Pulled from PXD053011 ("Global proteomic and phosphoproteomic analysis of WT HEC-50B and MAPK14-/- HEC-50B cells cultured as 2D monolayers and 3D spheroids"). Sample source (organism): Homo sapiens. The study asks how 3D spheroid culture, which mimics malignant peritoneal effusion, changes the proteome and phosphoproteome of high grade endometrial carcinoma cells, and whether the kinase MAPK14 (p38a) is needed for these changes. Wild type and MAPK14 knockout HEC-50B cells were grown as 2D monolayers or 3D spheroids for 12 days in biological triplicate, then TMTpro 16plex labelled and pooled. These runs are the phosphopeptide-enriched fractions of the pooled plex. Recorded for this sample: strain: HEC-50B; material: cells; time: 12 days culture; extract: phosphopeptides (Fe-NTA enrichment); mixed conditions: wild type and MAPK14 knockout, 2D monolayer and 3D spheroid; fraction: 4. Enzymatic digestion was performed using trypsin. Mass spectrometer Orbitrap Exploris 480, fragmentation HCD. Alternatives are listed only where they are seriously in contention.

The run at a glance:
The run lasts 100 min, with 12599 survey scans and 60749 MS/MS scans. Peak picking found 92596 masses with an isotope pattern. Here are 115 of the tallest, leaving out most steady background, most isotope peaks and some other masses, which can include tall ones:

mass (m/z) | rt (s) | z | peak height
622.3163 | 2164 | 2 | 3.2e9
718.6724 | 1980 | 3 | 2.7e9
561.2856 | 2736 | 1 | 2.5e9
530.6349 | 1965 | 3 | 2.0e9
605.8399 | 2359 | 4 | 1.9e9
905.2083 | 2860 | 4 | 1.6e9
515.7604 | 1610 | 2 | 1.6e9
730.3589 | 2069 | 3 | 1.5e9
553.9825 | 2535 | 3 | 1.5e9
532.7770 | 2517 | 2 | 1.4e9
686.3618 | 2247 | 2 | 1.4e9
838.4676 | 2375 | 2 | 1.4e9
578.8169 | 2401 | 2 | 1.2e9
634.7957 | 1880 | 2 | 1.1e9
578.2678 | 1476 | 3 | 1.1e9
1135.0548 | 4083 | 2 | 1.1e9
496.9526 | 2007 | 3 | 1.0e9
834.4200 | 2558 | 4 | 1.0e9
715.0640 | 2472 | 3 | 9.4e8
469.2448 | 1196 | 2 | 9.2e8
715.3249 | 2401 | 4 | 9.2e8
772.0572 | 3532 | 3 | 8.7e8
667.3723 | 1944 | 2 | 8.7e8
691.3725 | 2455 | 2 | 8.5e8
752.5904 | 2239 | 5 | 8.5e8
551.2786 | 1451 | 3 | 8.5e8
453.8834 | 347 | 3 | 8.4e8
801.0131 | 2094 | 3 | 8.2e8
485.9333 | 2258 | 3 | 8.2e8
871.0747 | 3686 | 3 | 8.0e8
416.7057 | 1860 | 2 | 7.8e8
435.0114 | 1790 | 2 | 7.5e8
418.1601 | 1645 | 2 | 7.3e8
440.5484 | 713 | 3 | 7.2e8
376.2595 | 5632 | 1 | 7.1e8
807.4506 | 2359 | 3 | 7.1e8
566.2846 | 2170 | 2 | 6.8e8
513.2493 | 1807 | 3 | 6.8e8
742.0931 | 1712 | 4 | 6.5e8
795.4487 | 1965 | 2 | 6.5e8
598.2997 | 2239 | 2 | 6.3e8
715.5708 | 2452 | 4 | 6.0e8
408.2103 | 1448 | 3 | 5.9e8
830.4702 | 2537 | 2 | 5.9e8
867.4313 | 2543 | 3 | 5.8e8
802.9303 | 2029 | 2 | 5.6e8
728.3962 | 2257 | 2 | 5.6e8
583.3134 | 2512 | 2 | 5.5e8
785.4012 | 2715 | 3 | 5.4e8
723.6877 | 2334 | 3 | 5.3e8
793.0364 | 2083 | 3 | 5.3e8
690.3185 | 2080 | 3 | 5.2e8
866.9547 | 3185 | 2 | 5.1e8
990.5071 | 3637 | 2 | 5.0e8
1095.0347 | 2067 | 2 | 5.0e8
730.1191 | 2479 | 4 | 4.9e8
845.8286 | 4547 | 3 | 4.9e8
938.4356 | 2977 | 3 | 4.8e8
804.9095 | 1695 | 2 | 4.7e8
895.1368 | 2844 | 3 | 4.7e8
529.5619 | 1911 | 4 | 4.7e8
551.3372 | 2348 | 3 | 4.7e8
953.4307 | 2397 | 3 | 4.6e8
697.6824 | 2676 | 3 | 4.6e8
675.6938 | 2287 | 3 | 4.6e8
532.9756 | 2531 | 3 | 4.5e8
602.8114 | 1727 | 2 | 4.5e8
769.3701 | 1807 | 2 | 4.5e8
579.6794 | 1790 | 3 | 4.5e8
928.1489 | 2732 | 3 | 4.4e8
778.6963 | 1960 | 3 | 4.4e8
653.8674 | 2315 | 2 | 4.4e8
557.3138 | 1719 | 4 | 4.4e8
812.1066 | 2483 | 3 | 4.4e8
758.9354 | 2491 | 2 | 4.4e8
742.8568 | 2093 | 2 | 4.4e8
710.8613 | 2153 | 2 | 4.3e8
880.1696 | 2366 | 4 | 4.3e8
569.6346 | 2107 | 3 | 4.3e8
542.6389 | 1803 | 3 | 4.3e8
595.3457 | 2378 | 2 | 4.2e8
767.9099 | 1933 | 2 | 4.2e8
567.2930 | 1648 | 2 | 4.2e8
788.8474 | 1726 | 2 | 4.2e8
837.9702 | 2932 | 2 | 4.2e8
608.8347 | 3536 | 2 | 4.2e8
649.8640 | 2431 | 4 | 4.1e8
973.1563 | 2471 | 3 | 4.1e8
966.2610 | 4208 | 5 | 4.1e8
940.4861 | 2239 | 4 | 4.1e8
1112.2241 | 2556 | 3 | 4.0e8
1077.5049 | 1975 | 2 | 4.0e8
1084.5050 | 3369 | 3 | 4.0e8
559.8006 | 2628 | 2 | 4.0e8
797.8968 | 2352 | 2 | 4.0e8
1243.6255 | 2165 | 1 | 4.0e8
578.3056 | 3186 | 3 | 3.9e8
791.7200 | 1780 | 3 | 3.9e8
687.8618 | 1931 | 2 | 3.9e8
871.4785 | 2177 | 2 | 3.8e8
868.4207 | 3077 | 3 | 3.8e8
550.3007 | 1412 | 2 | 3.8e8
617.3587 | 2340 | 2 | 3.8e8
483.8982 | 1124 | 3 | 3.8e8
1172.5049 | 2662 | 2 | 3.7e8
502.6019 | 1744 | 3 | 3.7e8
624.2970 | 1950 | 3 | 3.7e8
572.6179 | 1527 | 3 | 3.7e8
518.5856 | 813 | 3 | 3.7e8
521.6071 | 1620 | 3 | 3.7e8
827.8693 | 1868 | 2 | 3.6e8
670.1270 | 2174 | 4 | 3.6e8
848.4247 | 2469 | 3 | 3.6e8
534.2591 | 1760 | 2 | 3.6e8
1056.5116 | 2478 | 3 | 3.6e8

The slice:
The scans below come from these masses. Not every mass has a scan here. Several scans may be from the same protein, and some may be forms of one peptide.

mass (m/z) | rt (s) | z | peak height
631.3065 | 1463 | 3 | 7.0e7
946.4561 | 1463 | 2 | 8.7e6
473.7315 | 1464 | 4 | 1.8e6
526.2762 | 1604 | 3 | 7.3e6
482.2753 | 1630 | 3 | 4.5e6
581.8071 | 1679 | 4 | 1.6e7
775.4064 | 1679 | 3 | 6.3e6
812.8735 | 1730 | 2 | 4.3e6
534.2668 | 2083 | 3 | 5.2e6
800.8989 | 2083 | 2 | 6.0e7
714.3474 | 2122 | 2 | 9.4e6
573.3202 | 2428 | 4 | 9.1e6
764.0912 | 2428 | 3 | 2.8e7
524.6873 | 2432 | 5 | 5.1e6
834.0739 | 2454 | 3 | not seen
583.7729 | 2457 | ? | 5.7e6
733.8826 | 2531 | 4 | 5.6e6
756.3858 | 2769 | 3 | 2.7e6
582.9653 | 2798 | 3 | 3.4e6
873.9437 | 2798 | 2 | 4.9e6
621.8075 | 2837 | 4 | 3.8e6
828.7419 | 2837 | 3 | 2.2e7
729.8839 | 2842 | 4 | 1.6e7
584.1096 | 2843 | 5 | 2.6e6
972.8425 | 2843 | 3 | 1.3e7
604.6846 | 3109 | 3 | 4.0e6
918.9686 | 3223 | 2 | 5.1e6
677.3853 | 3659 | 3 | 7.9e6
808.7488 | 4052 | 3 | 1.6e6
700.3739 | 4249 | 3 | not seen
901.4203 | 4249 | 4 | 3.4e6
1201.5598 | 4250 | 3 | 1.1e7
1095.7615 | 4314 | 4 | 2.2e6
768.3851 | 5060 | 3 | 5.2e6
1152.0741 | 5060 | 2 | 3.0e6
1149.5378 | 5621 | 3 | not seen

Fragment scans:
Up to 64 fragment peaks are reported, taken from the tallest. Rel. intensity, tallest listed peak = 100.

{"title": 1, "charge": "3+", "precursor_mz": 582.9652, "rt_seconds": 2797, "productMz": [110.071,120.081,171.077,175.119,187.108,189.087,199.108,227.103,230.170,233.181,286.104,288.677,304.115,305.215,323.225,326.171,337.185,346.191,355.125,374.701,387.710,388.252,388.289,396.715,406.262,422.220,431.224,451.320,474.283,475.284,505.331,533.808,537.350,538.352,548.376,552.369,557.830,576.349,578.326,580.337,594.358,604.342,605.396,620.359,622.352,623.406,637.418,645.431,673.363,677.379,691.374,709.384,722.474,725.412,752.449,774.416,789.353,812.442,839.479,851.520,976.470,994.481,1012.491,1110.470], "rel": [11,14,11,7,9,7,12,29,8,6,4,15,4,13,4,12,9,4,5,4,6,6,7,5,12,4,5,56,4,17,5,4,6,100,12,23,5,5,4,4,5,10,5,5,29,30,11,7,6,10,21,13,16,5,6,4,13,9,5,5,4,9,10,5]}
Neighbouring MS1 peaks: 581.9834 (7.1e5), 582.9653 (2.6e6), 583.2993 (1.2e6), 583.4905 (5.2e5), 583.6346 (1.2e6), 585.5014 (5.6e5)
Interpreted peaks: 451.320 -> y1, 538.352 -> y2, 637.418 -> y3, 752.449 -> y4, 839.479 -> y5, 406.262 -> b1, 1110.470 -> b7, 475.284 -> b2-H3PO4, 622.352 -> b3-H3PO4, 709.384 -> b4-H3PO4, 789.353 -> b4-H2O, 1012.491 -> b7-H3PO4, 171.077 -> int ST-H2O, 187.108 -> int VS, 189.087 -> int ST, 286.104 -> int TSD-H2O, 304.115 -> int TSD, 120.081 -> F immonium, 305.215 -> cleaved tag
First choice: (+304.21)-TS(+79.97)FSTSDVSK(+304.21)
Reliability: 95%
Close rivals: none
Protein: Unconventional myosin-IXb (MYO9B, Q13459)

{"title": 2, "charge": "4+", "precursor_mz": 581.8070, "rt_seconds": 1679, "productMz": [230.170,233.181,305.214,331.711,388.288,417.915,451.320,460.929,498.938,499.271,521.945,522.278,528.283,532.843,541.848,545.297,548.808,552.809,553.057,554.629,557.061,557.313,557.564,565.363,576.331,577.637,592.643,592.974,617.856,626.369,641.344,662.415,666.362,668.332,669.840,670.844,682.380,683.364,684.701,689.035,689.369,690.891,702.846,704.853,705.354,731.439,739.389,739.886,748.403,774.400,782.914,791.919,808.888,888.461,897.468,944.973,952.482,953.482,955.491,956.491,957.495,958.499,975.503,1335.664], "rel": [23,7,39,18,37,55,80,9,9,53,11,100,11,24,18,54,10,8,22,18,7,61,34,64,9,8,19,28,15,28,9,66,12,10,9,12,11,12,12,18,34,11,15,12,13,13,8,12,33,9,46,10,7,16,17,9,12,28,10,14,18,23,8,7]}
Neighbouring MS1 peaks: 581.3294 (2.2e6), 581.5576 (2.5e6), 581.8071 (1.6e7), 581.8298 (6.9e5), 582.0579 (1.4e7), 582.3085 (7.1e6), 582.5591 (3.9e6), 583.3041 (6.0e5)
Interpreted peaks: 451.320 -> y1, 565.363 -> y2, 662.415 -> y3, 331.711 -> y3^2, 626.369 -> b5^2, 417.915 -> b5^3, 690.891 -> b6^2, 460.929 -> b6^3, 748.403 -> b7^2, 499.271 -> b7^3, 731.439 -> y4-H3PO4, 975.503 -> y6-H3PO4, 617.856 -> b5-NH3^2, 682.380 -> b6-NH3^2, 739.886 -> b7-NH3^2, 782.914 -> b8-H3PO4^2, 888.461 -> b10-H3PO4^2, 557.313 -> precursor-H3PO4^4, 305.214 -> cleaved tag, 557.564 -> precursor-H3PO4^4 13C
First choice: (+304.21)-K(+304.21)RNEDEDS(+79.97)PNK(+304.21)
Reliability: 99%
Close rivals: none
Protein: Large ribosomal subunit protein eL31 (RPL31, P62899)

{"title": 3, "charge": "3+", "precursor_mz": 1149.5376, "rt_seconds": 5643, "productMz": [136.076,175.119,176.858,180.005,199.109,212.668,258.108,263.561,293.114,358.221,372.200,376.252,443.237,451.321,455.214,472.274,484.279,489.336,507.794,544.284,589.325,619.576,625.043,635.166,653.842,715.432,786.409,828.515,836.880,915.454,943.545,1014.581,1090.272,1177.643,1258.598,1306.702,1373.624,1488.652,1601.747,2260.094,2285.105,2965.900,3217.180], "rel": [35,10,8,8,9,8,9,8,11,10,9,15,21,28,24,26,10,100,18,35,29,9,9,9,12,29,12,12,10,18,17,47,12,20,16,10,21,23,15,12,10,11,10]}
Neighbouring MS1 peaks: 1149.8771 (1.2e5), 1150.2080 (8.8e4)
Interpreted peaks: 175.119 -> y1, 376.252 -> b1, 489.336 -> b2, 715.432 -> b4, 828.515 -> b5, 943.545 -> b6, 1014.581 -> b7, 1177.643 -> b8, 372.200 -> y3-H3PO4, 443.237 -> y4-H3PO4, 544.284 -> y5-H3PO4, 786.409 -> y7-H3PO4, 915.454 -> y8-H3PO4, 1258.598 -> y11-H3PO4, 1373.624 -> y12-H3PO4, 1488.652 -> y13-H3PO4, 836.880 -> y15-H3PO4^2, 258.108 -> int AEG, 293.114 -> int YE, 455.214 -> int PELD, 136.076 -> Y immonium
First choice: (+304.21)-AIPELDAYEAEGLALDDEDVEELTAS(+79.97)QR
Reliability: 99%
Close rivals: none
Protein: DNA replication licensing factor MCM2 (MCM2, P49736)

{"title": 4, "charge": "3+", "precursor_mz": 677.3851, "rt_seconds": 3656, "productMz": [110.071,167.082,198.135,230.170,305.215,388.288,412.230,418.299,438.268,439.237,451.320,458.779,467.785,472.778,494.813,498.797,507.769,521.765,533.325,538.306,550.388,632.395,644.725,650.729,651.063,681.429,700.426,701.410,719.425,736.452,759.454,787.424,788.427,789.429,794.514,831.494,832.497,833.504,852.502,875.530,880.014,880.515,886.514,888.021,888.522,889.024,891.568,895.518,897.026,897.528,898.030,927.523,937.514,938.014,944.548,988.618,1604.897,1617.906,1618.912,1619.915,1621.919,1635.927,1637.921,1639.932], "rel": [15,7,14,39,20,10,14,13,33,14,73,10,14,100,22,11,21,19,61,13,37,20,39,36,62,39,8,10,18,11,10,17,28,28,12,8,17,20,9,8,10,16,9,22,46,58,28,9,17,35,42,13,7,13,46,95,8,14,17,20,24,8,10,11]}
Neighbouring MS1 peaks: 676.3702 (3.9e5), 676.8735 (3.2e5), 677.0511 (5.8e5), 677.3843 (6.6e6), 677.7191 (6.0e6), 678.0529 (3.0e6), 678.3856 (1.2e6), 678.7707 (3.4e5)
Interpreted peaks: 451.320 -> y1, 550.388 -> y2, 681.429 -> y3, 794.514 -> y4, 891.568 -> y5, 988.618 -> y6, 494.813 -> y6^2, 418.299 -> b1, 533.325 -> b2, 632.395 -> b3, 719.425 -> b4, 875.530 -> b5, 438.268 -> b5^2, 521.765 -> b6^2, 700.426 -> y10-H3PO4^2, 701.410 -> b4-H2O, 944.548 -> b6-H3PO4, 472.778 -> b6-H3PO4^2, 644.725 -> precursor-H3PO4^3, 439.237 -> int PPLM, 538.306 -> int PPLMV, 305.215 -> cleaved tag
First choice: (+304.21)-LDVSRS(+79.97)PPLMVK(+304.21)
Reliability: 99%
Close rivals: none
Protein: Rho GTPase-activating protein 24 (ARHGAP24, Q8N264)

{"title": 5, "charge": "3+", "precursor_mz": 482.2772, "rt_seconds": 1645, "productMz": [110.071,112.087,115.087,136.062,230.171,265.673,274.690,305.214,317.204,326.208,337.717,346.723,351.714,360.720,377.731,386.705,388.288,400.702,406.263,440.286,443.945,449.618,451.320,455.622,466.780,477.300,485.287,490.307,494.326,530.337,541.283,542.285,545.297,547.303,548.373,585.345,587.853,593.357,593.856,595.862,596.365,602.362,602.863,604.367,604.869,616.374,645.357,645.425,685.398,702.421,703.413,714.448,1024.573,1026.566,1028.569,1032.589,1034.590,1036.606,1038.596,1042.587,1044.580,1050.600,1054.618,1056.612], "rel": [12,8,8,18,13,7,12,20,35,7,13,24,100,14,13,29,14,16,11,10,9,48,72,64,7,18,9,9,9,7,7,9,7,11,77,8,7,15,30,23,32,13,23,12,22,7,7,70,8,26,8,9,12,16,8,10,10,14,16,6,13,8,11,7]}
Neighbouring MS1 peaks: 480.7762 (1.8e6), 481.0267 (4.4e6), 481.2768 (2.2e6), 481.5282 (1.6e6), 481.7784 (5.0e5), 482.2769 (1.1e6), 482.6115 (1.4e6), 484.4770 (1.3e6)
Interpreted peaks: 451.320 -> y1, 548.373 -> y2, 274.690 -> y2^2, 645.425 -> y3, 406.263 -> b1, 477.300 -> b2, 317.204 -> b3^2, 400.702 -> b4^2, 714.448 -> y4-H3PO4, 616.374 -> b3-NH3, 702.421 -> b4-H3PO4, 351.714 -> b4-H3PO4^2, 449.618 -> precursor-H3PO4^3, 112.087 -> R-NH3 immonium, 305.214 -> cleaved tag
First choice: (+304.21)-TARS(+79.97)PPK(+304.21)
Reliability: 99%
Close rivals: none
Protein: Zinc finger protein 40 (HIVEP1, P15822)

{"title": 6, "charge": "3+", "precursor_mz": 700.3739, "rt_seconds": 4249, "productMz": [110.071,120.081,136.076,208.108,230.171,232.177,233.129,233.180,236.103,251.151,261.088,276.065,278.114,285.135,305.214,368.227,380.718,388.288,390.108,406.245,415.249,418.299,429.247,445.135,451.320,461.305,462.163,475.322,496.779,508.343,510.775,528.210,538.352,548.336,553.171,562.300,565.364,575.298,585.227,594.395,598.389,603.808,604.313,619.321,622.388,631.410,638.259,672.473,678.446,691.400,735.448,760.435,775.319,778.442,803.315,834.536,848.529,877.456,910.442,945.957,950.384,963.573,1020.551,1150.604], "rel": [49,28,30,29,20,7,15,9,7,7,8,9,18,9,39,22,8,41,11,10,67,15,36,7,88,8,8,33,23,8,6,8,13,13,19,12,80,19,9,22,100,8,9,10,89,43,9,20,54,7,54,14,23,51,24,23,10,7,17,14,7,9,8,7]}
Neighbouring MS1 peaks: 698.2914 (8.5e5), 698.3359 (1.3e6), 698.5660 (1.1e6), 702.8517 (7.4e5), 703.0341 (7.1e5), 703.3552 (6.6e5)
Interpreted peaks: 451.320 -> y1, 565.364 -> y2, 678.446 -> y3, 834.536 -> y5, 963.573 -> y6, 418.299 -> b1, 475.322 -> b2, 622.388 -> b3, 548.336 -> y2-NH3, 778.442 -> b5-H3PO4, 594.395 -> a3, 120.081 -> F immonium, 136.076 -> Y immonium, 305.214 -> cleaved tag
First choice: (+304.21)-LGFSS(+79.97)PYEGVLNK(+304.21)
Reliability: 75%
Close rivals: (+304.21)-LGFS(+79.97)SPYEGVLNK(+304.21) [20%]
Protein: Unconventional myosin-IXb (MYO9B, Q13459)

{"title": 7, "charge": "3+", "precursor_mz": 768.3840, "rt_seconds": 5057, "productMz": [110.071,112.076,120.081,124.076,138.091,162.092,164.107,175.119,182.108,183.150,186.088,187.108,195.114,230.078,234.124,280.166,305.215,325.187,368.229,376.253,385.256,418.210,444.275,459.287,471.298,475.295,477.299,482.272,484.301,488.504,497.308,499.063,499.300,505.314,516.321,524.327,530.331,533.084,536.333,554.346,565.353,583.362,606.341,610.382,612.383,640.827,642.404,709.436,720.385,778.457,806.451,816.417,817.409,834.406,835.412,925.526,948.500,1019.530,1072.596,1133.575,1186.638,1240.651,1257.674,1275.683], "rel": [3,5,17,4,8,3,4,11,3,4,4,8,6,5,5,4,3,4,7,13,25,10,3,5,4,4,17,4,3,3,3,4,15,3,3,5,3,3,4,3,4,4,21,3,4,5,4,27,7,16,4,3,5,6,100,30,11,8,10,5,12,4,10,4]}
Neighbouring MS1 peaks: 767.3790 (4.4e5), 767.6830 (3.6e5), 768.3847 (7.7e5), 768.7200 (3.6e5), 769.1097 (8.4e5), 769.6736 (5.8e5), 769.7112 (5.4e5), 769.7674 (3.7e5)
Interpreted peaks: 175.119 -> y1, 385.256 -> y3, 499.300 -> y4, 612.383 -> y5, 709.436 -> y6, 376.253 -> b1, 477.299 -> b2, 606.341 -> b3, 720.385 -> b4, 835.412 -> b5, 948.500 -> b6, 1019.530 -> b7, 1133.575 -> b8, 368.229 -> y3-NH3, 482.272 -> y4-NH3, 778.457 -> y7-H3PO4, 925.526 -> y8-H3PO4, 1072.596 -> y9-H3PO4, 1186.638 -> y10-H3PO4, 1257.674 -> y11-H3PO4, 459.287 -> b2-H2O, 817.409 -> b5-H2O, 186.088 -> int AN, 230.078 -> int ND, 325.187 -> int PLN, 120.081 -> F immonium, 305.215 -> cleaved tag
First choice: (+304.21)-ATENDIANFFS(+79.97)PLNPIR
Reliability: 99%
Close rivals: none
Protein: Heterogeneous nuclear ribonucleoprotein H3 (HNRNPH3, P31942)

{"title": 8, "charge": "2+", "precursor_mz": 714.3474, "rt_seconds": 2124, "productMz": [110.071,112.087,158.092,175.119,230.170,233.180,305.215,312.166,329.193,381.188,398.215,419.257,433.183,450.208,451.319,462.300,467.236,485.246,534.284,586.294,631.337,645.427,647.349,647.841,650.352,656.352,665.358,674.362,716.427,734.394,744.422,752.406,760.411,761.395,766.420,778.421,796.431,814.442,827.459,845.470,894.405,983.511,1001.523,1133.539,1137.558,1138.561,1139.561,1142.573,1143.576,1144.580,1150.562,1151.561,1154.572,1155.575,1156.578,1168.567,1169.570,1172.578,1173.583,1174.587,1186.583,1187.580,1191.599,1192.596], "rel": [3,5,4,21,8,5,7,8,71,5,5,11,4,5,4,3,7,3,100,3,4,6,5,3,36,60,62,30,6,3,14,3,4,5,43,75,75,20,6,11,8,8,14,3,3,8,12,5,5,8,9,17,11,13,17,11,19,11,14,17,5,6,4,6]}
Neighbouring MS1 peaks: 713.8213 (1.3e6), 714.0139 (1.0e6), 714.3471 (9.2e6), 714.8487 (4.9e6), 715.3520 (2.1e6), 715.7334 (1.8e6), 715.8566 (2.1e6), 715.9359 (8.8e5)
Interpreted peaks: 175.119 -> y1, 329.193 -> y3, 894.405 -> y8, 419.257 -> b1, 534.284 -> b2, 631.337 -> b3, 744.422 -> b4, 845.470 -> b5, 158.092 -> y1-NH3, 312.166 -> y3-NH3, 398.215 -> y4-H3PO4, 485.246 -> y5-H3PO4, 586.294 -> y6-H3PO4, 796.431 -> y8-H3PO4, 827.459 -> b5-H2O, 1001.523 -> b7-H3PO4, 716.427 -> a4, 665.358 -> precursor-H3PO4^2, 112.087 -> R-NH3 immonium, 305.215 -> cleaved tag
First choice: (+304.21)-NDPLTSS(+79.97)PGR
Reliability: 98%
Close rivals: none
Protein: DNA replication licensing factor MCM2 (MCM2, P49736)

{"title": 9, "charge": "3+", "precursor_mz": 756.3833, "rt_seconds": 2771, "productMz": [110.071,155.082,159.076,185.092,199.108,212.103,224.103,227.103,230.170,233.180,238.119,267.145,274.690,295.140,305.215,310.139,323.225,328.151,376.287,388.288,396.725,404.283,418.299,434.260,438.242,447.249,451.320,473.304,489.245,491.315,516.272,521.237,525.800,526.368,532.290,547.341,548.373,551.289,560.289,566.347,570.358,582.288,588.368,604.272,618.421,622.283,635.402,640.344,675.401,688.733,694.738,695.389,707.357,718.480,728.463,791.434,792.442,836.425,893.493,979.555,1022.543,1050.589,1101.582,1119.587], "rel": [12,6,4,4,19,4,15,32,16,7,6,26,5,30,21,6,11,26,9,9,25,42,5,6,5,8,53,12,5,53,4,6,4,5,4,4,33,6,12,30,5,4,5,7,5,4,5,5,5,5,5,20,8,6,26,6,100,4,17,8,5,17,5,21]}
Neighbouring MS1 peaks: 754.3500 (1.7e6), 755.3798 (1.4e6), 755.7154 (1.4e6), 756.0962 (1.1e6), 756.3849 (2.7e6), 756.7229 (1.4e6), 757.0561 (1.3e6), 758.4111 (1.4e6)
Interpreted peaks: 451.320 -> y1, 566.347 -> y2, 695.389 -> y3, 792.442 -> y4, 396.725 -> y4^2, 893.493 -> y5, 447.249 -> y5^2, 1119.587 -> y7, 404.283 -> b1, 491.315 -> b2, 588.368 -> b3, 438.242 -> y5-H2O^2, 1101.582 -> y7-H2O, 551.289 -> y7-H2O^2, 707.357 -> y11-H3PO4^2, 473.304 -> b2-H2O, 570.358 -> b3-H2O, 979.555 -> b8-H3PO4, 1050.589 -> b9-H3PO4, 376.287 -> a1, 155.082 -> int PG, 185.092 -> int SP, 199.108 -> int TP, 227.103 -> int PE, 310.139 -> int PET-H2O, 328.151 -> int PET, 305.215 -> cleaved tag
First choice: (+304.21)-VSPPAPGS(+79.97)APETPEDK(+304.21)
Reliability: 99%
Close rivals: none
Protein: Unconventional myosin-IXb (MYO9B, Q13459)

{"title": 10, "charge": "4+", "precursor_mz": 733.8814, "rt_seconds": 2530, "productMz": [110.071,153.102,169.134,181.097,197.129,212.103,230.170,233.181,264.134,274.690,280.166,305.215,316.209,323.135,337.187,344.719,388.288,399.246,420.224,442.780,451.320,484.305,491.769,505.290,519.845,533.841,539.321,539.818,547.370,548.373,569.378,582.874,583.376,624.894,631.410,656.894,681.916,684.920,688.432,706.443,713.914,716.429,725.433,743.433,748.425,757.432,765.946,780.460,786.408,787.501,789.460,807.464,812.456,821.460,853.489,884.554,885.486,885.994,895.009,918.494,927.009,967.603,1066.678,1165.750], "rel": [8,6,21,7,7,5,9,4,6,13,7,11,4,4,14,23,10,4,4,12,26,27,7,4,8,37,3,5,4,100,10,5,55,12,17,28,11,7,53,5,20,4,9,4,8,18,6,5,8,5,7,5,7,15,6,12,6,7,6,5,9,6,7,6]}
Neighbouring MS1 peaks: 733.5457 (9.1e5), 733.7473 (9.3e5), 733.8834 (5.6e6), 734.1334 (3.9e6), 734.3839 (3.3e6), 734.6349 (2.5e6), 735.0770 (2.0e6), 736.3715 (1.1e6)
Interpreted peaks: 451.320 -> y1, 548.373 -> y2, 274.690 -> y2^2, 786.408 -> y4, 885.486 -> y5, 491.769 -> y6^2, 967.603 -> b3, 484.305 -> b3^2, 1066.678 -> b4, 533.841 -> b4^2, 1165.750 -> b5, 583.376 -> b5^2, 656.894 -> b6^2, 713.914 -> b7^2, 757.432 -> b8^2, 821.460 -> b9^2, 631.410 -> y3-H3PO4, 316.209 -> y3-H3PO4^2, 688.432 -> y4-H3PO4, 344.719 -> y4-H3PO4^2, 787.501 -> y5-H3PO4, 884.554 -> y6-H3PO4, 442.780 -> y6-H3PO4^2, 748.425 -> b8-H2O^2, 812.456 -> b9-H2O^2, 927.009 -> b11-H3PO4^2, 169.134 -> int PV-CO, 197.129 -> int PV, 305.215 -> cleaved tag
First choice: (+304.21)-K(+304.21)TEVVM(+15.99)NSQQT(+79.97)PVGT(+79.97)PK(+304.21)
Reliability: 75%
Close rivals: (+304.21)-K(+304.21)TEVVM(+15.99)NS(+79.97)QQTPVGT(+79.97)PK(+304.21) [20%]
Protein: Paralemmin-1 (PALM, O75781)

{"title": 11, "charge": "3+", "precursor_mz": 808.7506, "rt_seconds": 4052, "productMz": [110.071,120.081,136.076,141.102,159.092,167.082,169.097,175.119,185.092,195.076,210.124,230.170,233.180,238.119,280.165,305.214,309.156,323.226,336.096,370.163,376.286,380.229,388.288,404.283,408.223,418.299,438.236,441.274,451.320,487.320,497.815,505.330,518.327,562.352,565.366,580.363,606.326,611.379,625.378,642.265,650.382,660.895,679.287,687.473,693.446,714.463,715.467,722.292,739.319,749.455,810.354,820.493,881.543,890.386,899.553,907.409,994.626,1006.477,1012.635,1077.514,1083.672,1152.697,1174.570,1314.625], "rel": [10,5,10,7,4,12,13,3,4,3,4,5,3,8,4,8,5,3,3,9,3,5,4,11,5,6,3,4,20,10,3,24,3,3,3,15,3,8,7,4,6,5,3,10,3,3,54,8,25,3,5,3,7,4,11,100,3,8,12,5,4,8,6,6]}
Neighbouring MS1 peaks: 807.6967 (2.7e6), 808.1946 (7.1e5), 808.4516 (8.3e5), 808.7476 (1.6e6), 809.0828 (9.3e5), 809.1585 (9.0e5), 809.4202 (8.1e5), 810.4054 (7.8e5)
Interpreted peaks: 175.119 -> y1, 642.265 -> y5, 739.319 -> y6, 370.163 -> y6^2, 810.354 -> y7, 907.409 -> y8, 1006.477 -> y9, 1077.514 -> y10, 1174.570 -> y11, 404.283 -> b1, 505.330 -> b2, 715.467 -> b4, 899.553 -> b6, 1012.635 -> b7, 1083.672 -> b8, 722.292 -> y6-NH3, 890.386 -> y8-NH3, 1314.625 -> y13-H3PO4, 487.320 -> b2-H2O, 881.543 -> b6-H2O, 994.626 -> b7-H2O, 1152.697 -> b9-H3PO4, 376.286 -> a1, 687.473 -> a4, 141.102 -> int PA-CO, 167.082 -> int PS-H2O, 169.097 -> int PA, 185.092 -> int PS, 336.096 -> int AS(+79.97)P, 136.076 -> Y immonium, 305.214 -> cleaved tag
First choice: (+304.21)-VTPLPSLAS(+79.97)PAVPAPGYC(+57.02)SR
Reliability: 99%
Close rivals: none
Protein: Holliday junction recognition protein (HJURP, Q8NCD3)

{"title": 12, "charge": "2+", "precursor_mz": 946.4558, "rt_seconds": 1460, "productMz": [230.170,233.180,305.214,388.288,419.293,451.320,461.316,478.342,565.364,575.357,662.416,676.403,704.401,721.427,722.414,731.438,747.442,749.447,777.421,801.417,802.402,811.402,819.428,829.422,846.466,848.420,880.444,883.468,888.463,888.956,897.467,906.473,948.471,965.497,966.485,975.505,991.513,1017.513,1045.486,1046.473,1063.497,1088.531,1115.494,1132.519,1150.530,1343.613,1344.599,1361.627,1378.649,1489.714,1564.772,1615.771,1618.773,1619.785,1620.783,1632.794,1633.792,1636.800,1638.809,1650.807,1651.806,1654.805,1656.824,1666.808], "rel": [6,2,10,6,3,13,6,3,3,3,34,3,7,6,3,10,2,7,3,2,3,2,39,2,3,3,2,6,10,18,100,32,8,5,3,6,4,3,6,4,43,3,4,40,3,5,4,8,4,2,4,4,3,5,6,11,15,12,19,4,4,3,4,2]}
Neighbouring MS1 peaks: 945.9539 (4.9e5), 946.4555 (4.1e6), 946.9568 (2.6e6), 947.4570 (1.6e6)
Compared with scan 2, the neutral mass is about 432.30 Da lighter. The peaks in common include scan 2's y1, y2 and y3.
Interpreted peaks: 451.320 -> y1, 565.364 -> y2, 662.416 -> y3, 829.422 -> y4, 461.316 -> b1, 575.357 -> b2, 704.401 -> b3, 819.428 -> b4, 948.471 -> b5, 1063.497 -> b6, 731.438 -> y4-H3PO4, 811.402 -> y4-H2O, 846.466 -> y5-H3PO4, 975.505 -> y6-H3PO4, 801.417 -> b4-H2O, 802.402 -> b4-NH3, 1045.486 -> b6-H2O, 1046.473 -> b6-NH3, 1132.519 -> b7-H3PO4, 1343.613 -> b9-H3PO4, 676.403 -> a3, 897.467 -> precursor-H3PO4^2, 305.214 -> cleaved tag
First choice: (+304.21)-RNEDEDS(+79.97)PNK(+304.21)
Reliability: 99%
Close rivals: none
Protein: Large ribosomal subunit protein eL31 (RPL31, P62899)

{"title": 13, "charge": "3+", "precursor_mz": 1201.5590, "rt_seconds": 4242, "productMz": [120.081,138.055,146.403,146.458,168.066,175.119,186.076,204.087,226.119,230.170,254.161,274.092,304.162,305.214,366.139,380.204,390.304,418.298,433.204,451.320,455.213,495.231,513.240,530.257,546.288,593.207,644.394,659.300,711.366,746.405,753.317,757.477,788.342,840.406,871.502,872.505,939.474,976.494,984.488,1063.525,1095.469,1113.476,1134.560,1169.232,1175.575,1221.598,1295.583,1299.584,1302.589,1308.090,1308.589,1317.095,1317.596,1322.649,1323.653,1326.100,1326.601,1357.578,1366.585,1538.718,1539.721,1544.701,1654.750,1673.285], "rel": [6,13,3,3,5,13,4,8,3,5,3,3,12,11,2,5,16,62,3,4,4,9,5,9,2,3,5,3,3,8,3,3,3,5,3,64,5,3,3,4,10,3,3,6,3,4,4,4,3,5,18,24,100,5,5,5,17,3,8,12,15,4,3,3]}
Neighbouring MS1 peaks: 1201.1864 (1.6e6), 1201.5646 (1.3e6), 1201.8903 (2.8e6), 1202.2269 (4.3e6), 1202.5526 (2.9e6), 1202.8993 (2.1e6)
Interpreted peaks: 175.119 -> y1, 304.162 -> y2, 433.204 -> y3, 546.288 -> y4, 746.405 -> y6, 976.494 -> y8, 1063.525 -> y9, 1134.560 -> y10, 1221.598 -> y11, 1322.649 -> y12, 1538.718 -> y14, 418.298 -> b1, 644.394 -> b3, 757.477 -> b4, 872.505 -> b5, 1317.095 -> y24-H3PO4^2, 1357.578 -> y24-NH3^2, 390.304 -> a1, 254.161 -> int PR, 455.213 -> int PELD, 593.207 -> int PRGS(+79.97)D, 305.214 -> cleaved tag, 1323.653 -> y12 13C, 1539.721 -> y14 13C
First choice: (+304.21)-LPELDPRGS(+79.97)DEENLDSETSASTESLLEER
Reliability: 90%
Close rivals: (+304.21)-LPELDPRGSDEENLDS(+79.97)ETSASTESLLEER [10%]
Protein: Unconventional myosin-IXb (MYO9B, Q13459)

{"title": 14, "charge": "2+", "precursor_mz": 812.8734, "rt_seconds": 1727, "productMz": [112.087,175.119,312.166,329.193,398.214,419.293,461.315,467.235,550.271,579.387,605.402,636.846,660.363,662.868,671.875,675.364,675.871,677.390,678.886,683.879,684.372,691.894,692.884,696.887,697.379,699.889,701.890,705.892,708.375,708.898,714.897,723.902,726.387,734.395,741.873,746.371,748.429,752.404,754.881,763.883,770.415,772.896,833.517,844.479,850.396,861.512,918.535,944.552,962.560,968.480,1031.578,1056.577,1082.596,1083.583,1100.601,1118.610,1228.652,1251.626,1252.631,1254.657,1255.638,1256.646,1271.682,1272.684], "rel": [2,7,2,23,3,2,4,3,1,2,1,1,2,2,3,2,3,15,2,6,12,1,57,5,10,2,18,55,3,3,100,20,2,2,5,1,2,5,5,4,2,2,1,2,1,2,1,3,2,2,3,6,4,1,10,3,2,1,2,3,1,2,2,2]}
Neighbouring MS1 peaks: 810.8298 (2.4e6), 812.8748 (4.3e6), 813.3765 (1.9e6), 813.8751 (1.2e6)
Interpreted peaks: 175.119 -> y1, 329.193 -> y3, 461.315 -> b1, 677.390 -> b3, 748.429 -> b4, 861.512 -> b5, 962.560 -> b6, 312.166 -> y3-NH3, 398.214 -> y4-H3PO4, 660.363 -> b3-NH3, 844.479 -> b5-NH3, 944.552 -> b6-H2O, 1031.578 -> b7-H3PO4, 833.517 -> a5, 763.883 -> precursor-H3PO4^2, 112.087 -> R-NH3 immonium
First choice: (+304.21)-RTDALTS(+79.97)S(+79.97)PGR
Reliability: 95%
Close rivals: none
Protein: DNA replication licensing factor MCM2 (MCM2, P49736)

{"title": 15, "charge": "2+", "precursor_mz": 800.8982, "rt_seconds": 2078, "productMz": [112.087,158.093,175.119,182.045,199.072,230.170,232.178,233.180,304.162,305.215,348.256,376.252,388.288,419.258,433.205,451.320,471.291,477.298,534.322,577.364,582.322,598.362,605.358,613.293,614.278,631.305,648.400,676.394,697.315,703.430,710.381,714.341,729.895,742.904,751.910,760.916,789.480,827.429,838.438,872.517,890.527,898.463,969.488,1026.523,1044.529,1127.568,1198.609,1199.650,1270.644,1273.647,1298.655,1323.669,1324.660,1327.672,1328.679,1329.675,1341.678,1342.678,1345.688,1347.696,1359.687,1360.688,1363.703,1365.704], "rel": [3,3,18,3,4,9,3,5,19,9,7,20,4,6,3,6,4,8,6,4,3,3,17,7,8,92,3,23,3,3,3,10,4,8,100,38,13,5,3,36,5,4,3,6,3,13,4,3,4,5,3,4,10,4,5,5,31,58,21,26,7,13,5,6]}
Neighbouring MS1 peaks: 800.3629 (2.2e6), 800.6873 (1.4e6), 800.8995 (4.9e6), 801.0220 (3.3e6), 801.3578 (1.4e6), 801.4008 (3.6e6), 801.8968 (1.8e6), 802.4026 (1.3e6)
Interpreted peaks: 175.119 -> y1, 304.162 -> y2, 433.205 -> y3, 631.305 -> y5, 376.252 -> b1, 477.298 -> b2, 534.322 -> b3, 605.358 -> b4, 676.394 -> b5, 789.480 -> b6, 158.093 -> y1-NH3, 613.293 -> y5-H2O, 614.278 -> y5-NH3, 714.341 -> y6-H3PO4, 827.429 -> y7-H3PO4, 898.463 -> y8-H3PO4, 1026.523 -> y10-H3PO4, 1127.568 -> y11-H3PO4, 872.517 -> b7-H3PO4, 1199.650 -> b10-H3PO4, 348.256 -> a1, 577.364 -> a4, 648.400 -> a5, 751.910 -> precursor-H3PO4^2, 112.087 -> R-NH3 immonium, 305.215 -> cleaved tag
First choice: (+304.21)-ATGAALT(+79.97)PTEER
Reliability: 99%
Close rivals: none
Protein: Unconventional myosin-IXb (MYO9B, Q13459)

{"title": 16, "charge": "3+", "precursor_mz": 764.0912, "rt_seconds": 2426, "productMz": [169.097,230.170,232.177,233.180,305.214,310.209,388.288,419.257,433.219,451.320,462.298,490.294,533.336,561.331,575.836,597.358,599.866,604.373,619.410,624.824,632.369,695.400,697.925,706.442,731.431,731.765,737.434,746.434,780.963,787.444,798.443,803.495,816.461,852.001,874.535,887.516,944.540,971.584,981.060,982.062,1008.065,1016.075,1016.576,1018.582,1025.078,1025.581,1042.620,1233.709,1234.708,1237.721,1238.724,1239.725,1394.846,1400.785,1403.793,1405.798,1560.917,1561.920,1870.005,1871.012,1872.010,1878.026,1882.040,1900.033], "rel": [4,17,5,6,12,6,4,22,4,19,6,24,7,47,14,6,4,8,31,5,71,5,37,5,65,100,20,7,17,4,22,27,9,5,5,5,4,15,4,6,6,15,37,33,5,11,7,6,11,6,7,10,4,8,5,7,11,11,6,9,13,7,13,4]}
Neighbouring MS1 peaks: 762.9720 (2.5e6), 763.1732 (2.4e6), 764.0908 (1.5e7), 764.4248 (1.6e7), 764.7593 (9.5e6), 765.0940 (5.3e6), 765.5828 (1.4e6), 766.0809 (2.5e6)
Interpreted peaks: 451.320 -> y1, 619.410 -> y3, 310.209 -> y3^2, 706.442 -> y4, 803.495 -> y5, 874.535 -> y6, 971.584 -> y7, 1042.620 -> y8, 599.866 -> y9^2, 1394.846 -> y11, 697.925 -> y11^2, 1872.010 -> y16, 419.257 -> b1, 490.294 -> b2, 561.331 -> b3, 632.369 -> b4, 624.824 -> b9^2, 1560.917 -> y13-H3PO4, 780.963 -> y13-H3PO4^2, 852.001 -> y15-H3PO4^2, 887.516 -> y16-H3PO4^2, 798.443 -> b6-H3PO4, 575.836 -> b9-H3PO4^2, 695.400 -> b12-H3PO4^2, 787.444 -> b14-H3PO4^2, 462.298 -> a2, 533.336 -> a3, 604.373 -> a4, 731.431 -> precursor-H3PO4^3, 169.097 -> int AP, 305.214 -> cleaved tag, 731.765 -> precursor-H3PO4^3 13C, 1561.920 -> y13-H3PO4 13C
First choice: (+304.21)-NAAAPS(+79.97)PVRAPAPSPAK(+304.21)
Reliability: 99%
Close rivals: none
Protein: Paralemmin-1 (PALM, O75781)

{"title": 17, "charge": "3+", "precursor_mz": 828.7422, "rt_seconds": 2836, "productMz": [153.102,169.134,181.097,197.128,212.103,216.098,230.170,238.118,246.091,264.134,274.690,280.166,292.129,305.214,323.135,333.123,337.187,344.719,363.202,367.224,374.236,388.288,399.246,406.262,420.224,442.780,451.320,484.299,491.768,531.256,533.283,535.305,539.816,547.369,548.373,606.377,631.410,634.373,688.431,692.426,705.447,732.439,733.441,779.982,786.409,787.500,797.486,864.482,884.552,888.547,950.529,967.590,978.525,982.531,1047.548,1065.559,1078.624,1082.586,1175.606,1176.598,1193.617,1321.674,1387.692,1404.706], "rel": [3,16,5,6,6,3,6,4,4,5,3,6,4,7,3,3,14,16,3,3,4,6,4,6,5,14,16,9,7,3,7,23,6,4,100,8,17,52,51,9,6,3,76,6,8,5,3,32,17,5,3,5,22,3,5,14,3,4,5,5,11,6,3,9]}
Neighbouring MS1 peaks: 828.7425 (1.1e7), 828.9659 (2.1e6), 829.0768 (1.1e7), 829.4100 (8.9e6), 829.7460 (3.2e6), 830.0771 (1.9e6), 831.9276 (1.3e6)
Interpreted peaks: 451.320 -> y1, 548.373 -> y2, 274.690 -> y2^2, 786.409 -> y4, 982.531 -> y6, 491.768 -> y6^2, 406.262 -> b1, 535.305 -> b2, 634.373 -> b3, 733.441 -> b4, 864.482 -> b5, 978.525 -> b6, 1065.559 -> b7, 1193.617 -> b8, 1321.674 -> b9, 631.410 -> y3-H3PO4, 688.431 -> y4-H3PO4, 344.719 -> y4-H3PO4^2, 787.500 -> y5-H3PO4, 884.552 -> y6-H3PO4, 442.780 -> y6-H3PO4^2, 533.283 -> y7-H3PO4^2, 1047.548 -> b7-H2O, 1175.606 -> b8-H2O, 1176.598 -> b8-NH3, 1404.706 -> b10-H3PO4, 606.377 -> a3, 705.447 -> a4, 950.529 -> a6, 169.134 -> int PV-CO, 197.128 -> int PV, 216.098 -> int SQ, 246.091 -> int MN, 333.123 -> int MNS, 305.214 -> cleaved tag
First choice: (+304.21)-TEVVMNSQQT(+79.97)PVGT(+79.97)PK(+304.21)
Reliability: 99%
Close rivals: none
Protein: Paralemmin-1 (PALM, O75781)

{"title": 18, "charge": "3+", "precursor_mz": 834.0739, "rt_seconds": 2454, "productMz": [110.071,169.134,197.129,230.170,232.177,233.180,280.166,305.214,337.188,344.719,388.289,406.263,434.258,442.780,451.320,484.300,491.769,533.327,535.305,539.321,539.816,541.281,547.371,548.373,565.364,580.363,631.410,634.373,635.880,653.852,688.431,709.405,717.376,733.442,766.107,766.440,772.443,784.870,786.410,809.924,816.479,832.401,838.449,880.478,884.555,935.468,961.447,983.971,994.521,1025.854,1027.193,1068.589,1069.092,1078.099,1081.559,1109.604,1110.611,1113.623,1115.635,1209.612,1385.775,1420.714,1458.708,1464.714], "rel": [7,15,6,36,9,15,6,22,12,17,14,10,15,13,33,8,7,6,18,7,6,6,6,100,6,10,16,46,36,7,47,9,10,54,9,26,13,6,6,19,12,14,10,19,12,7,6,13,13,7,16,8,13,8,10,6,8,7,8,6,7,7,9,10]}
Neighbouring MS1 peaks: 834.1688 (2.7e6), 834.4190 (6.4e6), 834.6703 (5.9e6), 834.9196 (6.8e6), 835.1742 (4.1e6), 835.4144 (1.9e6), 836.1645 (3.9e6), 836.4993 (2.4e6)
Compared with scan 17, the neutral mass is about 16.00 Da heavier. The peaks in common include that scan's b1, b2, b3, b4, y1, y2, y4 and y6^2. Shifted by that mass: that scan's b5 to 880.478, b6 to 994.521, b7 to 1081.559, b8 to 1209.612.
Interpreted peaks: 451.320 -> y1, 548.373 -> y2, 786.410 -> y4, 491.769 -> y6^2, 406.263 -> b1, 535.305 -> b2, 634.373 -> b3, 733.442 -> b4, 880.478 -> b5, 994.521 -> b6, 1081.559 -> b7, 1209.612 -> b8, 631.410 -> y3-H3PO4, 688.431 -> y4-H3PO4, 344.719 -> y4-H3PO4^2, 884.555 -> y6-H3PO4, 442.780 -> y6-H3PO4^2, 816.479 -> b5-CH4SO, 1420.714 -> b10-H3PO4, 169.134 -> int PV-CO, 197.129 -> int PV, 305.214 -> cleaved tag
First choice: (+304.21)-TEVVM(+15.99)NSQQT(+79.97)PVGT(+79.97)PK(+304.21)
Reliability: 99%
Close rivals: none
Protein: Paralemmin-1 (PALM, O75781)

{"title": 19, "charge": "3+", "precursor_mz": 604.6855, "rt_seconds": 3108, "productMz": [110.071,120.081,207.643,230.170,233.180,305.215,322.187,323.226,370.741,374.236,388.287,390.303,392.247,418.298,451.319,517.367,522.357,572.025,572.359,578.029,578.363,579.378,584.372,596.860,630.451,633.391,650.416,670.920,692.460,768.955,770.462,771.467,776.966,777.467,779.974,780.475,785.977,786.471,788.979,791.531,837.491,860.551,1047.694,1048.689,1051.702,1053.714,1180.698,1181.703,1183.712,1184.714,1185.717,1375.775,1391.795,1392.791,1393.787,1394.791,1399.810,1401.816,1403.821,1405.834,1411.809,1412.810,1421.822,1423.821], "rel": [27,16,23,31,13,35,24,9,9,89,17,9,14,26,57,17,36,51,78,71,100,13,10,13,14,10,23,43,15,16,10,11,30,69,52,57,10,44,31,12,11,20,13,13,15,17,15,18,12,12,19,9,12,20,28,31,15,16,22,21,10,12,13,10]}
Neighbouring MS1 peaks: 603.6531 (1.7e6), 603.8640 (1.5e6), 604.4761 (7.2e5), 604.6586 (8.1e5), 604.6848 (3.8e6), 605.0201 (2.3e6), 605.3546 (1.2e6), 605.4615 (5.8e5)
Interpreted peaks: 451.319 -> y1, 522.357 -> y2, 650.416 -> y3, 860.551 -> y5, 670.920 -> y9^2, 633.391 -> y3-NH3, 584.372 -> b3-H3PO4, 370.741 -> b4-H3PO4^2, 596.860 -> b8-H3PO4^2, 572.025 -> precursor-H3PO4^3, 305.215 -> cleaved tag, 572.359 -> precursor-H3PO4^3 13C
First choice: (+304.21)-S(+79.97)PLRNPLQAK(+304.21)
Reliability: 99%
Close rivals: none
Protein: Zinc finger protein 40 (HIVEP1, P15822)

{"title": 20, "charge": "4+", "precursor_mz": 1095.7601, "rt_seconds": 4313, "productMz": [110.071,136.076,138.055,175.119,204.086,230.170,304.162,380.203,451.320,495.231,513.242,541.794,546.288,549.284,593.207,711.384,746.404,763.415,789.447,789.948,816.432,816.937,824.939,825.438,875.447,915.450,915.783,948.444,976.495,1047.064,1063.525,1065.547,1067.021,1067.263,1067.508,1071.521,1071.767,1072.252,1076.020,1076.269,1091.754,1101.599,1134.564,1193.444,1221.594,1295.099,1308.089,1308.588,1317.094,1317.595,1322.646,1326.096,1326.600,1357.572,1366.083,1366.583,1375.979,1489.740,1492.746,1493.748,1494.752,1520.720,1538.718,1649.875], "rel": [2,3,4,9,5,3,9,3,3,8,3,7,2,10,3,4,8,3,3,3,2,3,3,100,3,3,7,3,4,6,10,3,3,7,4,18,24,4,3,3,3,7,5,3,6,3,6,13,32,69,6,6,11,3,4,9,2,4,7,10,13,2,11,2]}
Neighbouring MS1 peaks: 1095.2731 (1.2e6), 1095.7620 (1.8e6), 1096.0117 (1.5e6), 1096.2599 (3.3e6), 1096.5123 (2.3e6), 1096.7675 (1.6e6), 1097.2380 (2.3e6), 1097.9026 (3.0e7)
Relative to scan 13, this peptide measures about 777.36 Da heavier. Recurring here: scan 13's y4, y6, y8, y9, y10, y11, y12 and y14. Shifted by that mass: that scan's b5 to 1649.875 (b11 here).
Interpreted peaks: 175.119 -> y1, 304.162 -> y2, 546.288 -> y4, 746.404 -> y6, 875.447 -> y7, 976.495 -> y8, 1063.525 -> y9, 1134.564 -> y10, 1221.594 -> y11, 1322.646 -> y12, 1538.718 -> y14, 1366.083 -> y24^2, 549.284 -> b2, 763.415 -> b4, 541.794 -> b6^2, 711.384 -> b9^2, 1649.875 -> b11, 825.438 -> b11^2, 1520.720 -> y14-H2O, 1317.094 -> y24-H3PO4^2, 1357.572 -> y24-NH3^2, 1065.547 -> b6-NH3, 816.432 -> b11-H2O^2, 593.207 -> int PRGS(+79.97)D, 136.076 -> Y immonium, 816.937 -> b11-H2O^2 13C, 1317.595 -> y24-H3PO4^2 13C, 1366.583 -> y24^2 13C
First choice: (+304.21)-EDITYRLPELDPRGS(+79.97)DEENLDSETSASTESLLEER
Reliability: 75%
Close rivals: (+304.21)-EDITYRLPELDPRGSDEENLDS(+79.97)ETSASTESLLEER [15%]
Protein: Unconventional myosin-IXb (MYO9B, Q13459)

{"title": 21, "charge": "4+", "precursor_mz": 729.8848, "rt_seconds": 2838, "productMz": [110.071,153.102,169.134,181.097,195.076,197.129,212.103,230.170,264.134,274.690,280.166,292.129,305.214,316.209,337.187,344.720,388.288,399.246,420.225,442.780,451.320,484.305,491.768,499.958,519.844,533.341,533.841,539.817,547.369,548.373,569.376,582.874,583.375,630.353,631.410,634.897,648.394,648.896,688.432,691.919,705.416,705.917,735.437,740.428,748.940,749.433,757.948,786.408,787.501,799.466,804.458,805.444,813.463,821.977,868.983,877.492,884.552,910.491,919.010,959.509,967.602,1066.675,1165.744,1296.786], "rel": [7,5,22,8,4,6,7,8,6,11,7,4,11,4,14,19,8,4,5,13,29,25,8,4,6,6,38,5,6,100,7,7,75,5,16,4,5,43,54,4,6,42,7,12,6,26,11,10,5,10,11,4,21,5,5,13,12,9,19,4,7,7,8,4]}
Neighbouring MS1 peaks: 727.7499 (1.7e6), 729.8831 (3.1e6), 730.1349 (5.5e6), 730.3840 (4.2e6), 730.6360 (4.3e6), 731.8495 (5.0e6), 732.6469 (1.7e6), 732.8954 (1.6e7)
Compared with scan 17, the neutral mass is about 432.31 Da heavier. The peaks in common include that scan's y1, y2, y2^2, y4 and y6^2. Shifted by that mass: that scan's b2 to 967.602 (b3 here), b3 to 1066.675 (b4 here), b4 to 1165.744 (b5 here), b5 to 1296.786 (b6 here).
Interpreted peaks: 451.320 -> y1, 548.373 -> y2, 274.690 -> y2^2, 786.408 -> y4, 491.768 -> y6^2, 967.602 -> b3, 484.305 -> b3^2, 1066.675 -> b4, 533.841 -> b4^2, 1165.744 -> b5, 583.375 -> b5^2, 1296.786 -> b6, 648.896 -> b6^2, 705.917 -> b7^2, 749.433 -> b8^2, 813.463 -> b9^2, 877.492 -> b10^2, 631.410 -> y3-H3PO4, 316.209 -> y3-H3PO4^2, 688.432 -> y4-H3PO4, 344.720 -> y4-H3PO4^2, 787.501 -> y5-H3PO4, 884.552 -> y6-H3PO4, 442.780 -> y6-H3PO4^2, 740.428 -> b8-H2O^2, 804.458 -> b9-H2O^2, 868.983 -> b10-NH3^2, 919.010 -> b11-H3PO4^2, 169.134 -> int PV-CO, 197.129 -> int PV, 305.214 -> cleaved tag
First choice: (+304.21)-K(+304.21)TEVVMNSQQT(+79.97)PVGT(+79.97)PK(+304.21)
Reliability: 99%
Close rivals: none
Protein: Paralemmin-1 (PALM, O75781)

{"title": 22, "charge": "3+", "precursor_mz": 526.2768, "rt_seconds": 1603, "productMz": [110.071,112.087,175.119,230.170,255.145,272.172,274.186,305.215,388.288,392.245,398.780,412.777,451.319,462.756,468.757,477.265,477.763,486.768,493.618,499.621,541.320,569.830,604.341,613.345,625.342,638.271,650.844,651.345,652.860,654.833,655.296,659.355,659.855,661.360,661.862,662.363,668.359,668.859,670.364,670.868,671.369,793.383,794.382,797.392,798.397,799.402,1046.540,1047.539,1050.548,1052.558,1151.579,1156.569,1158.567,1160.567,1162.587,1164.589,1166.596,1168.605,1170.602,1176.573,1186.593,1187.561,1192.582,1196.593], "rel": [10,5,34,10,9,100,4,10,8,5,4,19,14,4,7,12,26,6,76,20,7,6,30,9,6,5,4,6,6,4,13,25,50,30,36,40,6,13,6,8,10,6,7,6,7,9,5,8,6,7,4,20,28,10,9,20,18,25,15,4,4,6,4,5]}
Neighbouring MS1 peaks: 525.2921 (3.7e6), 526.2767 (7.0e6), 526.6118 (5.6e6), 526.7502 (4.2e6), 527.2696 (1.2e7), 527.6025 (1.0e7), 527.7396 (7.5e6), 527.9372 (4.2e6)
Interpreted peaks: 175.119 -> y1, 272.172 -> y2, 392.245 -> b1, 412.777 -> b2^2, 541.320 -> b4^2, 569.830 -> b5^2, 255.145 -> y2-NH3, 655.296 -> y6-H3PO4, 604.341 -> b6-H3PO4^2, 493.618 -> precursor-H3PO4^3, 112.087 -> R-NH3 immonium, 305.215 -> cleaved tag
First choice: (+304.21)-SK(+304.21)PC(+57.02)GS(+79.97)PR
Reliability: 99%
Close rivals: none
Protein: Unconventional myosin-IXb (MYO9B, Q13459)

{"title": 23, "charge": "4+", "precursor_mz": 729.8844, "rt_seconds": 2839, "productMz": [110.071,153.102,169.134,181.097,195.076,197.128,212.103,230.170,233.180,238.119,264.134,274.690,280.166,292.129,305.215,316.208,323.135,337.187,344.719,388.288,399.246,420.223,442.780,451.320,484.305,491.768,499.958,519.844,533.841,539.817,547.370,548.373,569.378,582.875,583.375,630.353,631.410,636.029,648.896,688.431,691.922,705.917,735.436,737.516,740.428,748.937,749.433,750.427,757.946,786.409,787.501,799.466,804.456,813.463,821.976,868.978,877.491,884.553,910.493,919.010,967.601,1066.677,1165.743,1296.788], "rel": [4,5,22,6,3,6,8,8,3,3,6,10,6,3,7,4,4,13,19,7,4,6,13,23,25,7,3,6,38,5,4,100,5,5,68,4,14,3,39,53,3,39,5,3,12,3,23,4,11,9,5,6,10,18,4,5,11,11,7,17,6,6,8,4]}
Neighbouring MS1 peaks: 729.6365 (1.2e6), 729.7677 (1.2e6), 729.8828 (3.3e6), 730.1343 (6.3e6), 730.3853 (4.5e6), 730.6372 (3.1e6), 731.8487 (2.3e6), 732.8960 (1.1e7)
The same precursor as scan 21 and at about the same time. Shared peaks include scan 21's b8^2, b9^2, b10^2, y1, y2, y2^2, y4 and y6^2.
Interpreted peaks: 451.320 -> y1, 548.373 -> y2, 274.690 -> y2^2, 786.409 -> y4, 491.768 -> y6^2, 737.516 -> b1, 967.601 -> b3, 484.305 -> b3^2, 1066.677 -> b4, 533.841 -> b4^2, 1165.743 -> b5, 583.375 -> b5^2, 1296.788 -> b6, 648.896 -> b6^2, 705.917 -> b7^2, 749.433 -> b8^2, 813.463 -> b9^2, 877.491 -> b10^2, 631.410 -> y3-H3PO4, 316.208 -> y3-H3PO4^2, 688.431 -> y4-H3PO4, 344.719 -> y4-H3PO4^2, 787.501 -> y5-H3PO4, 884.553 -> y6-H3PO4, 442.780 -> y6-H3PO4^2, 740.428 -> b8-H2O^2, 804.456 -> b9-H2O^2, 868.978 -> b10-NH3^2, 919.010 -> b11-H3PO4^2, 169.134 -> int PV-CO, 197.128 -> int PV, 305.215 -> cleaved tag
First choice: (+304.21)-K(+304.21)TEVVMNSQQT(+79.97)PVGT(+79.97)PK(+304.21)
Reliability: 98%
Close rivals: none
Protein: Paralemmin-1 (PALM, O75781)

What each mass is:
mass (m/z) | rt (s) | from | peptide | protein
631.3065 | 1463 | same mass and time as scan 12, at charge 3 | (+304.21)-RNEDEDS(+79.97)PNK(+304.21) | RPL31
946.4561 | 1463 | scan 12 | (+304.21)-RNEDEDS(+79.97)PNK(+304.21) | RPL31
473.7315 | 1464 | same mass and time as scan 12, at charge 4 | (+304.21)-RNEDEDS(+79.97)PNK(+304.21) | RPL31
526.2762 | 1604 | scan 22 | (+304.21)-SK(+304.21)PC(+57.02)GS(+79.97)PR | MYO9B
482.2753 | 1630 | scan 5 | (+304.21)-TARS(+79.97)PPK(+304.21) | HIVEP1
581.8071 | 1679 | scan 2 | (+304.21)-K(+304.21)RNEDEDS(+79.97)PNK(+304.21) | RPL31
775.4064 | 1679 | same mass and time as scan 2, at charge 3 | (+304.21)-K(+304.21)RNEDEDS(+79.97)PNK(+304.21) | RPL31
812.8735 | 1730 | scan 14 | (+304.21)-RTDALTS(+79.97)S(+79.97)PGR | MCM2
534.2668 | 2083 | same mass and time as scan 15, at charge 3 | (+304.21)-ATGAALT(+79.97)PTEER | MYO9B
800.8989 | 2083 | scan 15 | (+304.21)-ATGAALT(+79.97)PTEER | MYO9B
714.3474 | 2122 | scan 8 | (+304.21)-NDPLTSS(+79.97)PGR | MCM2
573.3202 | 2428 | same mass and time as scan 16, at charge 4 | (+304.21)-NAAAPS(+79.97)PVRAPAPSPAK(+304.21) | PALM
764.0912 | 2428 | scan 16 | (+304.21)-NAAAPS(+79.97)PVRAPAPSPAK(+304.21) | PALM
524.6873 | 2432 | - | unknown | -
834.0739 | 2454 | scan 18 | (+304.21)-TEVVM(+15.99)NSQQT(+79.97)PVGT(+79.97)PK(+304.21) | PALM
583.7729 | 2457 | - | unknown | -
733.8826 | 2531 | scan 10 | (+304.21)-K(+304.21)TEVVM(+15.99)NSQQT(+79.97)PVGT(+79.97)PK(+304.21) (site uncertain) | PALM
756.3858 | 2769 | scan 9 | (+304.21)-VSPPAPGS(+79.97)APETPEDK(+304.21) | MYO9B
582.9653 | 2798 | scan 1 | (+304.21)-TS(+79.97)FSTSDVSK(+304.21) | MYO9B
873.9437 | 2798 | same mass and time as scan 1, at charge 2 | (+304.21)-TS(+79.97)FSTSDVSK(+304.21) | MYO9B
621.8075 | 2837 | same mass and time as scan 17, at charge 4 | (+304.21)-TEVVMNSQQT(+79.97)PVGT(+79.97)PK(+304.21) | PALM
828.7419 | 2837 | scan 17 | (+304.21)-TEVVMNSQQT(+79.97)PVGT(+79.97)PK(+304.21) | PALM
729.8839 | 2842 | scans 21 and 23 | (+304.21)-K(+304.21)TEVVMNSQQT(+79.97)PVGT(+79.97)PK(+304.21) | PALM
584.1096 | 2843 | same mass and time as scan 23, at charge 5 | (+304.21)-K(+304.21)TEVVMNSQQT(+79.97)PVGT(+79.97)PK(+304.21) | PALM
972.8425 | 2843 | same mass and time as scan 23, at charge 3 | (+304.21)-K(+304.21)TEVVMNSQQT(+79.97)PVGT(+79.97)PK(+304.21) | PALM
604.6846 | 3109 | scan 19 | (+304.21)-S(+79.97)PLRNPLQAK(+304.21) | HIVEP1
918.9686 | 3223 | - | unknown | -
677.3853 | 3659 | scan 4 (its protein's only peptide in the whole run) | (+304.21)-LDVSRS(+79.97)PPLMVK(+304.21) | ARHGAP24 (rests on one peptide)
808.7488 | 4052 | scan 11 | (+304.21)-VTPLPSLAS(+79.97)PAVPAPGYC(+57.02)SR | HJURP
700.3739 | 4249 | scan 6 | (+304.21)-LGFSS(+79.97)PYEGVLNK(+304.21) (site uncertain) | MYO9B
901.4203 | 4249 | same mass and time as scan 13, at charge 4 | (+304.21)-LPELDPRGS(+79.97)DEENLDSETSASTESLLEER (site uncertain) | MYO9B
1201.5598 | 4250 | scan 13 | (+304.21)-LPELDPRGS(+79.97)DEENLDSETSASTESLLEER (site uncertain) | MYO9B
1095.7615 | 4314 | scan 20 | (+304.21)-EDITYRLPELDPRGS(+79.97)DEENLDSETSASTESLLEER (site uncertain) | MYO9B
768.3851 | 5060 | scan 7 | (+304.21)-ATENDIANFFS(+79.97)PLNPIR | HNRNPH3
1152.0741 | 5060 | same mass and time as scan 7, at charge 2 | (+304.21)-ATENDIANFFS(+79.97)PLNPIR | HNRNPH3
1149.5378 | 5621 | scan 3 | (+304.21)-AIPELDAYEAEGLALDDEDVEELTAS(+79.97)QR | MCM2

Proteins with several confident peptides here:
- Scans 1, 6, 9, 13, 15, 20 and 22: 7 peptides of Unconventional myosin-IXb (MYO9B, Q13459). These scans cover residues 1260-1283, 1340-1351, 1353-1362, 1922-1934 and 1978-2012 of its 2157 residues.
- Scans 2 and 12: 2 peptides of Large ribosomal subunit protein eL31 (RPL31, P62899). These scans cover residues 91-101 of its 125 residues.
- Scans 3, 8 and 14: 3 peptides of DNA replication licensing factor MCM2 (MCM2, P49736). These scans cover residues 21-30, 34-44 and 83-110 of its 904 residues.
- Scans 5 and 19: 2 peptides of Zinc finger protein 40 (HIVEP1, P15822). These scans cover residues 65-74 and 229-235 of its 2718 residues.
- Scans 10, 16, 17, 18, 21 and 23: 3 peptides of Paralemmin-1 (PALM, O75781). These scans cover residues 111-127 and 131-147 of its 387 residues.